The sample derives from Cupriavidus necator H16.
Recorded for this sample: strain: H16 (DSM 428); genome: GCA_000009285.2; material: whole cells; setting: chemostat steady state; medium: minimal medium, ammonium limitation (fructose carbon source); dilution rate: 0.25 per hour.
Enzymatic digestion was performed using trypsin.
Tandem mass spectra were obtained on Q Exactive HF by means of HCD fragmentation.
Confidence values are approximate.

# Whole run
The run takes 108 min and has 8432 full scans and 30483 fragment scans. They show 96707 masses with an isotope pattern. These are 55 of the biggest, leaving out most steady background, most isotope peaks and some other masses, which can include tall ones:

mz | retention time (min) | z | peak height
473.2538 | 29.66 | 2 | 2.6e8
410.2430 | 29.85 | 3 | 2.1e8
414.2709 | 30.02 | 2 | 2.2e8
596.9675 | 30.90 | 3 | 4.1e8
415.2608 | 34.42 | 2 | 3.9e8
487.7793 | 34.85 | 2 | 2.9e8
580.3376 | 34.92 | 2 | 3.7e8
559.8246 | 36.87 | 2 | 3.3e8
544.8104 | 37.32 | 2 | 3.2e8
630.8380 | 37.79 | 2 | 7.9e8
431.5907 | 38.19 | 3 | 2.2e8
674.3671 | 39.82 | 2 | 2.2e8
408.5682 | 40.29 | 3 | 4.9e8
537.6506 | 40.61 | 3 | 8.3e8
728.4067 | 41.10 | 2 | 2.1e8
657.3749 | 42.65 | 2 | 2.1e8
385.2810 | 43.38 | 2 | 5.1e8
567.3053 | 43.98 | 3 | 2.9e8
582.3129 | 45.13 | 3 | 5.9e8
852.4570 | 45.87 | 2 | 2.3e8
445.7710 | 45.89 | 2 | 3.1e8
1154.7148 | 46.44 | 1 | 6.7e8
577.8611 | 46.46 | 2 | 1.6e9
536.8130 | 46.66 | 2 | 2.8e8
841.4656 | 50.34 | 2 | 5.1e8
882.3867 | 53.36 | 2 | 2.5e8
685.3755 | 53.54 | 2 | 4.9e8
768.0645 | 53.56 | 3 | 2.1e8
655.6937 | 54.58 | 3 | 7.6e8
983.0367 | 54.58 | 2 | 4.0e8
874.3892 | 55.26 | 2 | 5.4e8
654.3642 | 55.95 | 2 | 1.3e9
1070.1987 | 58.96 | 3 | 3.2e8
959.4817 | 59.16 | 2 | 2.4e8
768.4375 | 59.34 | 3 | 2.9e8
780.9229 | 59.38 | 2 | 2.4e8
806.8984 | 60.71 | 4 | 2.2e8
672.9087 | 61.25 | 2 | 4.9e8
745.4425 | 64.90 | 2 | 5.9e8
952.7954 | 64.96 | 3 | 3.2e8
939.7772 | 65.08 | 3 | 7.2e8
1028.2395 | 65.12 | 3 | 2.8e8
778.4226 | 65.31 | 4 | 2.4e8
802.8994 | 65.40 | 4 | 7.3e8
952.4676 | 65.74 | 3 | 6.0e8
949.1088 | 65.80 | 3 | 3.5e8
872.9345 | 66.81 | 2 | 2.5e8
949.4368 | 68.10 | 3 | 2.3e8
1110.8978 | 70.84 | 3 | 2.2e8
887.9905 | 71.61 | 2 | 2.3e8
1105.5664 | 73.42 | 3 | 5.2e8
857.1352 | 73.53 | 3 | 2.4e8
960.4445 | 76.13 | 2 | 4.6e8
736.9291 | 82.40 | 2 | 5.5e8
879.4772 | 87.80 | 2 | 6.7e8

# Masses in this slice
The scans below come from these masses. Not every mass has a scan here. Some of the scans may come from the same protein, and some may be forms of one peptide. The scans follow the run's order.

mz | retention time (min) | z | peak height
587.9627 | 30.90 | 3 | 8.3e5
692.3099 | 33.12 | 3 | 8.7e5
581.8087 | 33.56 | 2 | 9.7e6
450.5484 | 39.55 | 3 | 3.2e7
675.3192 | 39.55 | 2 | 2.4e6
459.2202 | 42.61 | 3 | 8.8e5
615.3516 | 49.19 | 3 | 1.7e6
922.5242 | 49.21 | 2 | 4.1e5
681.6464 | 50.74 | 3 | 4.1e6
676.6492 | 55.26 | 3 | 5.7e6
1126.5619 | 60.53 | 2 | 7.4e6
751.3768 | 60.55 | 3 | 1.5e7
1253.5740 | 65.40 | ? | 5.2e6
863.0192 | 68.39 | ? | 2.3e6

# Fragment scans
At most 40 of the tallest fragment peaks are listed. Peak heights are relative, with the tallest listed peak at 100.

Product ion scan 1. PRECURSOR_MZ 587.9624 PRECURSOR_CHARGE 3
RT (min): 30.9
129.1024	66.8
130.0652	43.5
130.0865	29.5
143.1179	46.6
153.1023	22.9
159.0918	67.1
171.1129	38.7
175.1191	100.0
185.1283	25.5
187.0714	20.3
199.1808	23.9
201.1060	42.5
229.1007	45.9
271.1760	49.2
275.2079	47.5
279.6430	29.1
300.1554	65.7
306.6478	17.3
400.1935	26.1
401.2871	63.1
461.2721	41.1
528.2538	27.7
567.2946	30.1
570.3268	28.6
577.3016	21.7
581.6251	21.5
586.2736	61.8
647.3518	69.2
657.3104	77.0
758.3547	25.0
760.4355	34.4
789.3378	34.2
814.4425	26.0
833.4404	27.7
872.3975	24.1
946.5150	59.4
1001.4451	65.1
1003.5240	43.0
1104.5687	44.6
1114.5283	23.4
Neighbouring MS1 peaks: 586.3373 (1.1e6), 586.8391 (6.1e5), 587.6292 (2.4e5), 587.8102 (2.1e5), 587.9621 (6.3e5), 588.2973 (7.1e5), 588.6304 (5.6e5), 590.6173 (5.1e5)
Peptide call: RENWATGGELWADKK selected as M+1 [0.99]
Source protein: Tautomerase (H16_A2763, Q0K829)
Peak annotations: 129.10 y1-H2O+ | 130.09 y1-NH3+ | 159.09 W immonium | 187.07 int. GE | 275.21 y2+ | 300.16 int. GEL | 400.19 b3+ | 461.27 y4+ | 581.63 p-H2O+++ | 586.27 b4+ | 647.35 y5+ | 657.31 b5+ | 758.35 b6+ | 760.44 y6+ | 872.40 b8+ | 1001.45 b9+ | 1003.52 y9+ | 1104.57 y10+ | 1114.53 b10+

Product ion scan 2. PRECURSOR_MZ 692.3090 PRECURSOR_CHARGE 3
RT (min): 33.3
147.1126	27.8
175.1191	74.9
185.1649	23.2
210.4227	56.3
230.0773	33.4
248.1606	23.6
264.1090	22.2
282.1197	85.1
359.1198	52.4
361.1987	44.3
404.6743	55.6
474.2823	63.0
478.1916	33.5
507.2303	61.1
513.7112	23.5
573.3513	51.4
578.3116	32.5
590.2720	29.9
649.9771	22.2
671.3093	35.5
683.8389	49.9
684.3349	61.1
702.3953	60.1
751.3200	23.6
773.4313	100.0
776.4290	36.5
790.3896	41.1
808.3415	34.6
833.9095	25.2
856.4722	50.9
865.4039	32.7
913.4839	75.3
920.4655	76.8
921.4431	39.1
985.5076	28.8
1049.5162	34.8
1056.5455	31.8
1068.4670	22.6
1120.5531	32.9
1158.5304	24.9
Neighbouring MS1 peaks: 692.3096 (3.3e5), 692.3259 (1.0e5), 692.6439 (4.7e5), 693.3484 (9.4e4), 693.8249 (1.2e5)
Peptide call: SGHPGAPMGM(diox)AEM(ox)AEVLWR [0.55]; alternatively SGHPGAPM(diox)GMAEM(ox)AEVLWR [0.30]
Positional isomers that this scan does not fully resolve.
Source protein: Transketolase, chromosomal (cbbTC, P21725)
Peak annotations under the best match: 175.12 y1+ | 264.11 b3-H2O+ | 282.12 b3+ | 361.20 y2+ | 474.28 y3+ | 478.19 b10++ | 507.23 b6+ | 513.71 b11++ | 573.35 y4+ | 702.40 y5+ | 773.43 y6+ | 856.47 y7-CH4SO+ | 920.47 y7+ | 985.51 y8-CH4SO+ | 1049.52 y8+ | 1056.55 y9-CH4SO+ | 1120.55 y9+

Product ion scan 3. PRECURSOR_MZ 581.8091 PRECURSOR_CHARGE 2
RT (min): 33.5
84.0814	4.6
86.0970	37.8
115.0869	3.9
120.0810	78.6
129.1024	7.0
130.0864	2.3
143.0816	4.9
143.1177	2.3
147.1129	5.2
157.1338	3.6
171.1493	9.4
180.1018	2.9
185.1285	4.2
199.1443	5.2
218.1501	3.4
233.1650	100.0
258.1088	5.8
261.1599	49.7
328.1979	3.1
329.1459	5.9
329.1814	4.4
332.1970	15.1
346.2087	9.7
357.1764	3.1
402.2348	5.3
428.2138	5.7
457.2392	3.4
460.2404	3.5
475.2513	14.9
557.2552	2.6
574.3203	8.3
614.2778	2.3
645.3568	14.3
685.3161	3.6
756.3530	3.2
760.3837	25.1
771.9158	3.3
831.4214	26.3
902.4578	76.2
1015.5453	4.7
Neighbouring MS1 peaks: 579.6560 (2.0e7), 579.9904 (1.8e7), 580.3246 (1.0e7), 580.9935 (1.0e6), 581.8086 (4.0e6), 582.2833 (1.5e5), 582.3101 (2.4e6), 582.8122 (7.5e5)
Peptide call: FLAADAVEQAK [0.99]
Source protein: Transketolase, chromosomal (cbbTC, P21725)
Peak annotations: 84.08 K-NH3 immonium | 86.10 L/I immonium | 115.09 int. AA-CO | 120.08 F immonium | 129.10 y1-H2O+ | 130.09 y1-NH3+ | 143.08 int. AA | 147.11 y1+ | 157.13 int. LA-CO | 185.13 int. LA | 218.15 y2+ | 233.17 a2+ | 258.11 int. EQ | 261.16 b2+ | 328.20 y3-H2O+ | 329.15 int. EQA | 329.18 y3-NH3+ | 332.20 b3+ | 346.21 y3+ | 357.18 int. VEQ | 428.21 int. AVEQ | 457.24 y4-H2O+ | 475.25 y4+ | 574.32 y5+ | 645.36 y6+ | 760.38 y7+ | 831.42 y8+ | 902.46 y9+ | 1015.55 y10+

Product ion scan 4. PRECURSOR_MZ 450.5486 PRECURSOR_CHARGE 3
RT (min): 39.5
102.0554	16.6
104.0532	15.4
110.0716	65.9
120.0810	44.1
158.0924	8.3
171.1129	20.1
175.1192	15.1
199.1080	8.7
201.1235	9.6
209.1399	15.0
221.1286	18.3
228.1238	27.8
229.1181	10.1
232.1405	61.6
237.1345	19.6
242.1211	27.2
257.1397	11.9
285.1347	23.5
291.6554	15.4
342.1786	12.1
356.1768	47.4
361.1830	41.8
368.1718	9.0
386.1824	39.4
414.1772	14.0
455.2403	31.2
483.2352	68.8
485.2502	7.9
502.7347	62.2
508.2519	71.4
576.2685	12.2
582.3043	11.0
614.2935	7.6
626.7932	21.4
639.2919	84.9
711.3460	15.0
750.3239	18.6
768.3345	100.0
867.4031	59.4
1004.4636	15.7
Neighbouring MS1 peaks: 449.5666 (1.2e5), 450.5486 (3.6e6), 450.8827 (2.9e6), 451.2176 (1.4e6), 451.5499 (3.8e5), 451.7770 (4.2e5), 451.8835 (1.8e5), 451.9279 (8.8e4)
Peptide call: PTFHVEMFEGR [0.99]
Source protein: Tautomerase (H16_A2763, Q0K829)
Peak annotations: 102.06 E immonium | 104.05 M immonium | 110.07 H immonium | 120.08 F immonium | 158.09 y1-NH3+ | 171.11 a2+ | 175.12 y1+ | 199.11 b2+ | 201.12 int. VE-CO | 209.14 int. HV-CO | 229.12 int. VE | 232.14 y2+ | 237.13 int. HV | 242.12 b4++ | 257.14 int. FH-CO | 285.13 int. FH | 291.66 b5++ | 356.18 b6++ | 361.18 y3+ | 368.17 int. TFH-H2O | 386.18 int. TFH | 455.24 a4+ | 483.24 b4+ | 485.25 int. TFHV | 502.73 y8++ | 508.25 y4+ | 576.27 y9++ | 582.30 b5+ | 626.79 y10++ | 639.29 y5+ | 711.35 b6+ | 750.32 y6-H2O+ | 768.33 y6+ | 867.40 y7+ | 1004.46 y8+

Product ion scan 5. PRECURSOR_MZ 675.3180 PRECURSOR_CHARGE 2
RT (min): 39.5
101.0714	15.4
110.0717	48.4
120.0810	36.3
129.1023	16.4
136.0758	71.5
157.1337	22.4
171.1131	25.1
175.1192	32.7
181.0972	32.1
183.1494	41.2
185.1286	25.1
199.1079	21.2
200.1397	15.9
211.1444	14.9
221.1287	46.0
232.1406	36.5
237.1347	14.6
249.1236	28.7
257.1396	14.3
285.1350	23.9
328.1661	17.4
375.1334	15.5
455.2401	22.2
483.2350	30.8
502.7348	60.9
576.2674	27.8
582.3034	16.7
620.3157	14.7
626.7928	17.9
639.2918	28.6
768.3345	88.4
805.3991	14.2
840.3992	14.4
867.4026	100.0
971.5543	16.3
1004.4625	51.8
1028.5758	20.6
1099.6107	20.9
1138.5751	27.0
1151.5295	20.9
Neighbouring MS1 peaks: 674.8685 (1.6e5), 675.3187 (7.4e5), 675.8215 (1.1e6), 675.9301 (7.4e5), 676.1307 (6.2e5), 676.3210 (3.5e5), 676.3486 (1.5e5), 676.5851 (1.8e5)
The same neutral mass as scan 4, at another charge and at about the same time. Recurring here: scan 4's y2+, y5+, y6+, y7+, y8+, y8++, y9++ and y10++.
Peptide call: PTFHVEMFEGR [0.99]
Source protein: Tautomerase (H16_A2763, Q0K829)
Peak annotations: 110.07 H immonium | 120.08 F immonium | 171.11 a2+ | 175.12 y1+ | 181.10 b2-H2O+ | 199.11 b2+ | 221.13 int. TF-CO | 232.14 y2+ | 237.13 int. HV | 249.12 int. TF | 257.14 int. FH-CO | 285.14 int. FH | 328.17 b3-H2O+ | 455.24 a4+ | 483.24 b4+ | 502.73 y8++ | 576.27 y9++ | 582.30 b5+ | 626.79 y10++ | 639.29 y5+ | 768.33 y6+ | 867.40 y7+ | 1004.46 y8+ | 1151.53 y9+

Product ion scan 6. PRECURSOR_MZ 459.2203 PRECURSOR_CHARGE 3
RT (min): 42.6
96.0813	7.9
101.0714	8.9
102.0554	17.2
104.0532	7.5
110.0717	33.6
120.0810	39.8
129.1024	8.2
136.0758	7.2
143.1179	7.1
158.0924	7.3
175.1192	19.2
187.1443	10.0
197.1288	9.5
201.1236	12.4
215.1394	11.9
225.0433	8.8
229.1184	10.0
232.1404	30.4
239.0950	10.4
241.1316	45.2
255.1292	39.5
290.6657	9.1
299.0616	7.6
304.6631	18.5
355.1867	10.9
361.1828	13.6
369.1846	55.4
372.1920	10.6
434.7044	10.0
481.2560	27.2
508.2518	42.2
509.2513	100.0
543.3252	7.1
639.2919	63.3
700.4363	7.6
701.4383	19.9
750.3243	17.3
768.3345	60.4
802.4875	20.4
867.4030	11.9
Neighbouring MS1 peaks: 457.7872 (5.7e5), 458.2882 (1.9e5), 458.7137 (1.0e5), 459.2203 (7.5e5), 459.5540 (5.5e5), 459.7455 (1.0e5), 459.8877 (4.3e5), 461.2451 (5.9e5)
Relative to scan 4, this peptide measures about 26.02 Da heavier. The peaks in common include that scan's y1+, y2+, y3+, y4+, y5+, y6+ and y7+. Moved by the same mass, divided by the ion's charge: that scan's b4+ to 509.25, b4++ to 255.13, b5++ to 304.66, b6++ to 369.18.
Peptide call: (+26)-PTFHVEMFEGR [0.85]
Source protein: Tautomerase (H16_A2763, Q0K829)
Peak annotations: 96.08 a1+ | 102.06 E immonium | 104.05 M immonium | 110.07 H immonium | 120.08 F immonium | 158.09 y1-NH3+ | 175.12 y1+ | 197.13 a2+ | 201.12 int. VE-CO | 229.12 int. VE | 232.14 y2+ | 255.13 b4++ | 304.66 b5++ | 361.18 y3+ | 369.18 b6++ | 372.19 b3+ | 434.70 b7++ | 481.26 a4+ | 508.25 y4+ | 509.25 b4+ | 639.29 y5+ | 750.32 y6-H2O+ | 768.33 y6+ | 867.40 y7+

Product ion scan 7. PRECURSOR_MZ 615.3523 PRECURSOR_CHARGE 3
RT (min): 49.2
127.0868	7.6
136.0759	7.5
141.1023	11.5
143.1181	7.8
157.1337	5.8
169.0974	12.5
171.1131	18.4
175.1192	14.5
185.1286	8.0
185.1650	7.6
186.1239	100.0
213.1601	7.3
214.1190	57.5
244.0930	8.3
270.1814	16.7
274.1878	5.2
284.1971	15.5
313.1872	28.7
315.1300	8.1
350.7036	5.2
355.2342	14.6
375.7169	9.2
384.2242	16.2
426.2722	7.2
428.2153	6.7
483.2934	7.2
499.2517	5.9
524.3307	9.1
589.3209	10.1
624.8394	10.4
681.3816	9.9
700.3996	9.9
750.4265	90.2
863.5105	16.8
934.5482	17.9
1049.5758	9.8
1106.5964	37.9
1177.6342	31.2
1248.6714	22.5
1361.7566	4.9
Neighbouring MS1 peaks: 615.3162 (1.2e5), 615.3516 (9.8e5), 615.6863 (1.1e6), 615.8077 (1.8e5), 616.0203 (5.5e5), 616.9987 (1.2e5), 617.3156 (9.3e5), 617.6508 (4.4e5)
Peptide call: NVVAVLAAGDALPEHIVR [0.99]
Source protein: Putative translation initiation inhibitor, yjgH family (abmE, Q0K8X7)
Peak annotations: 143.12 int. VA-CO | 157.13 int. LA-CO | 171.11 int. VA | 175.12 y1+ | 185.13 int. LA | 185.17 int. VL-CO | 186.12 a2+ | 213.16 int. VL | 214.12 b2+ | 244.09 int. AGD | 270.18 int. VVA | 274.19 y2+ | 284.20 int. AVL | 313.19 b3+ | 315.13 int. AAGD | 355.23 int. AVLA | 375.72 y6++ | 384.22 b4+ | 483.29 b5+ | 524.33 y4+ | 589.32 y11++ | 624.84 y12++ | 681.38 y13++ | 750.43 y6+ | 863.51 y7+ | 934.55 y8+ | 1049.58 y9+ | 1106.60 y10+ | 1177.63 y11+ | 1248.67 y12+ | 1361.76 y13+

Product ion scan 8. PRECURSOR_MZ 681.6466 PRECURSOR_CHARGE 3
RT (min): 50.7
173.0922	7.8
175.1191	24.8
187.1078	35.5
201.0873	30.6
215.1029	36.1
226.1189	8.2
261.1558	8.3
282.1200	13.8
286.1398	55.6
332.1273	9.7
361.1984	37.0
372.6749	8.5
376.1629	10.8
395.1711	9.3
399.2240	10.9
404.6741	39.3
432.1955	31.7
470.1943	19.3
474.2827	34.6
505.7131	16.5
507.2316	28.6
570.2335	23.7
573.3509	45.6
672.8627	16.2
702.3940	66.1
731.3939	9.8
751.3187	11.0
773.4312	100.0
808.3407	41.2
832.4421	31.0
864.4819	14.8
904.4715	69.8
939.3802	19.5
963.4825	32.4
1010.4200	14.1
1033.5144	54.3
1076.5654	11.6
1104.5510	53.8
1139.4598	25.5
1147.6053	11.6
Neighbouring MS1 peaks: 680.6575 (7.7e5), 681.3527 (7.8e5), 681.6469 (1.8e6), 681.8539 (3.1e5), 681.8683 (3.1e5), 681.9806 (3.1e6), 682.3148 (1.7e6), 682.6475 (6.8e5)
Peptide call: SGHPGAPM(ox)GMAEMAEVLWR [0.99]
Source protein: Transketolase, chromosomal (cbbTC, P21725)
Peak annotations: 173.09 int. AE-CO | 175.12 y1+ | 201.09 int. AE | 226.12 int. PGA | 282.12 b3+ | 332.13 int. MAE | 361.20 y2+ | 376.16 b8++ | 404.67 b9++ | 470.19 b10++ | 474.28 y3+ | 505.71 b11++ | 507.23 b6+ | 570.23 b12++ | 573.35 y4+ | 702.39 y5+ | 751.32 b8+ | 773.43 y6+ | 808.34 b9+ | 904.47 y7+ | 939.38 b10+ | 1010.42 b11+ | 1033.51 y8+ | 1104.55 y9+ | 1139.46 b12+
Apparently also in the isolation window: DVALMTIDEINK (2+), giving 215.10 b2+ | 261.16 y2+ | 286.14 b3+ | 399.22 b4+ | 731.39 y6+ | 832.44 y7+ | 963.48 y8+ | 1076.57 y9+ | 1147.61 y10+

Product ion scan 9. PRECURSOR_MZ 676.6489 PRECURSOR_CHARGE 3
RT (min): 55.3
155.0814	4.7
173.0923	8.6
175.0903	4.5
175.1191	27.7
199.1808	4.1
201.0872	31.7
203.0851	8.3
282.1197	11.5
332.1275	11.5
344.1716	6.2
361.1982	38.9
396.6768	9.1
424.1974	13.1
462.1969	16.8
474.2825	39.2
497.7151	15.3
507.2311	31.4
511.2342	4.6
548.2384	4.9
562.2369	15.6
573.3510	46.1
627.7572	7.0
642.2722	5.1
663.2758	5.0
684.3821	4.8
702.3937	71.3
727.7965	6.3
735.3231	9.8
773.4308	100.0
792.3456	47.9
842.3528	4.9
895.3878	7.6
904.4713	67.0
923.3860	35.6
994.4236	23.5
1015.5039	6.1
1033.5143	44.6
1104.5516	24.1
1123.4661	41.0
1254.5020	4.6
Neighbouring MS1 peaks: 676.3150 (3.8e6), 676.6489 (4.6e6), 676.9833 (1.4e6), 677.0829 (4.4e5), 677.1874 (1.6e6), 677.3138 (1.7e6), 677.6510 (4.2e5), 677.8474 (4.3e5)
Peptide call: SGHPGAPMGMAEMAEVLWR selected as M+1 [0.99]
Source protein: Transketolase, chromosomal (cbbTC, P21725)
Peak annotations: 155.08 int. PG | 173.09 int. AE-CO | 175.09 int. MA-CO | 175.12 y1+ | 201.09 int. AE | 203.09 int. MA | 282.12 b3+ | 332.13 int. MAE | 344.17 y2-NH3+ | 361.20 y2+ | 396.68 b9++ | 462.20 b10++ | 474.28 y3+ | 497.72 b11++ | 507.23 b6+ | 511.23 int. PGAPMG | 562.24 b12++ | 573.35 y4+ | 627.76 b13++ | 663.28 b14++ | 684.38 y5-H2O+ | 702.39 y5+ | 727.80 b15++ | 735.32 b8+ | 773.43 y6+ | 792.35 b9+ | 895.39 a10+ | 904.47 y7+ | 923.39 b10+ | 994.42 b11+ | 1015.50 y8-H2O+ | 1033.51 y8+ | 1104.55 y9+ | 1123.47 b12+ | 1254.50 b13+

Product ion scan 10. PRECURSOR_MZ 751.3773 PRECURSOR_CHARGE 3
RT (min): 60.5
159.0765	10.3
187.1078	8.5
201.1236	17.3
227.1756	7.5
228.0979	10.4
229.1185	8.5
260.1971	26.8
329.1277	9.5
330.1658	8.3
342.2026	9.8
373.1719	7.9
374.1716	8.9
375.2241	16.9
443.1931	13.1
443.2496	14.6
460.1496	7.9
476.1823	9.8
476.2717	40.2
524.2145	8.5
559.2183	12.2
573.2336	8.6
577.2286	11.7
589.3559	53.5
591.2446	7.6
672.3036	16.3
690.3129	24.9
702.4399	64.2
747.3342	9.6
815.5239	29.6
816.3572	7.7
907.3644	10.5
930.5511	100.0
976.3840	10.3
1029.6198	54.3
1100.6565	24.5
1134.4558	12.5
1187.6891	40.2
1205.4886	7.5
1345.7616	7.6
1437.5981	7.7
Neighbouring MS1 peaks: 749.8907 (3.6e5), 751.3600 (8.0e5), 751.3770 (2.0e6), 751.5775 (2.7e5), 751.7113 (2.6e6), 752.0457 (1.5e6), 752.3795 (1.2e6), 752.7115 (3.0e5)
Peptide call: VSC(cam)ETLGC(cam)SASAVDIIITDIK [0.99]
Source protein: Tautomerase (H16_A2763, Q0K829)
Peak annotations: 159.08 int. SA | 187.11 b2+ | 201.12 int. DI-CO | 227.18 int. II | 229.12 int. DI | 260.20 y2+ | 329.13 b3-H2O+ | 330.17 int. ITD | 342.20 int. DII | 373.17 int. SAVD | 375.22 y3+ | 443.25 int. IITD | 476.18 b4+ | 476.27 y4+ | 559.22 b5-H2O+ | 577.23 b5+ | 589.36 y5+ | 672.30 b6-H2O+ | 690.31 b6+ | 702.44 y6+ | 747.33 b7+ | 815.52 y7+ | 907.36 b8+ | 930.55 y8+ | 976.38 b9-H2O+ | 1029.62 y9+ | 1100.66 y10+ | 1134.46 b11-H2O+ | 1187.69 y11+ | 1205.49 b12-H2O+ | 1345.76 y13+ | 1437.60 b14+

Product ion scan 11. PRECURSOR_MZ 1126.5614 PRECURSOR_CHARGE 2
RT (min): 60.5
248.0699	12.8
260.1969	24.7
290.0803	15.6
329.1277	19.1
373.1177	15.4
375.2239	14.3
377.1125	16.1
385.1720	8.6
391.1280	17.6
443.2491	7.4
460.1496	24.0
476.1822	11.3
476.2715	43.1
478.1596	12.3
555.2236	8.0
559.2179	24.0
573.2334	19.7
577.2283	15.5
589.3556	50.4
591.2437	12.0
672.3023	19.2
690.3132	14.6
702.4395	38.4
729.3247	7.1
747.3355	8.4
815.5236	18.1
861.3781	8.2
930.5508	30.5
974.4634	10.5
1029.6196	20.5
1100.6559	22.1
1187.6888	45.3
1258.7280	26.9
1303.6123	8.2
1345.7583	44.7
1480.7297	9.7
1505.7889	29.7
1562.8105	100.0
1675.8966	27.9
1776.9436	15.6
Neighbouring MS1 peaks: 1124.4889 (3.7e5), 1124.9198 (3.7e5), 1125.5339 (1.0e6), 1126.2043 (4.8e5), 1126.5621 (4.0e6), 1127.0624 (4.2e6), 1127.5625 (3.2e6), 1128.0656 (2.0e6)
The same neutral mass as scan 10, at another charge and at about the same time. Recurring here: that scan's y5+, y6+, y7+, y8+, y9+, y10+, y11+ and y13+.
Peptide call: VSC(cam)ETLGC(cam)SASAVDIIITDIK [0.99]
Source protein: Tautomerase (H16_A2763, Q0K829)
Peak annotations: 248.07 int. SC(cam) | 260.20 y2+ | 290.08 int. C(cam)E | 329.13 b3-H2O+ | 373.12 int. C(cam)ET-H2O | 375.22 y3+ | 377.11 int. SC(cam)E | 391.13 int. C(cam)ET | 443.25 int. IITD | 476.18 b4+ | 476.27 y4+ | 478.16 int. SC(cam)ET | 559.22 b5-H2O+ | 577.23 b5+ | 589.36 y5+ | 672.30 b6-H2O+ | 690.31 b6+ | 702.44 y6+ | 729.32 b7-H2O+ | 747.34 b7+ | 815.52 y7+ | 930.55 y8+ | 1029.62 y9+ | 1100.66 y10+ | 1187.69 y11+ | 1258.73 y12+ | 1345.76 y13+ | 1505.79 y14+ | 1562.81 y15+ | 1675.90 y16+ | 1776.94 y17+

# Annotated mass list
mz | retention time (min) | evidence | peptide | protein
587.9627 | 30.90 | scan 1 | RENWATGGELWADKK selected as M+1 | Tautomerase (Q0K829)
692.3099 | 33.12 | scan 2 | SGHPGAPMGM(diox)AEM(ox)AEVLWR (site uncertain) | cbbTC
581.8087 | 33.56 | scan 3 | FLAADAVEQAK | cbbTC
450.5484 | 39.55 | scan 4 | PTFHVEMFEGR | Tautomerase (Q0K829)
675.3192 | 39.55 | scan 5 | PTFHVEMFEGR | Tautomerase (Q0K829)
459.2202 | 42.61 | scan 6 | (+26)-PTFHVEMFEGR | Tautomerase (Q0K829)
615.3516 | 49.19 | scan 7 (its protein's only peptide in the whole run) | NVVAVLAAGDALPEHIVR | abmE (rests on one peptide)
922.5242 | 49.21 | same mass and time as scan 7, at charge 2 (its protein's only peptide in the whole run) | NVVAVLAAGDALPEHIVR | abmE (rests on one peptide)
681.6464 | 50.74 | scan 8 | SGHPGAPM(ox)GMAEMAEVLWR | cbbTC
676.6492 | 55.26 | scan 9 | SGHPGAPMGMAEMAEVLWR selected as M+1 | cbbTC
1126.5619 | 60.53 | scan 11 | VSC(cam)ETLGC(cam)SASAVDIIITDIK | Tautomerase (Q0K829)
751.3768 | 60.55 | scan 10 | VSC(cam)ETLGC(cam)SASAVDIIITDIK | Tautomerase (Q0K829)
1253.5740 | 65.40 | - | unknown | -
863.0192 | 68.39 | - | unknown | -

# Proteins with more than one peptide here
- Scans 1, 4, 5, 6, 10 and 11: 3 peptides of Tautomerase (H16_A2763, Q0K829). These scans cover residues 2-12 and 27-62 of its 62 residues.
- Scans 2, 3, 8 and 9: 2 peptides of Transketolase, chromosomal (cbbTC, P21725). These scans cover residues 19-48 of its 670 residues.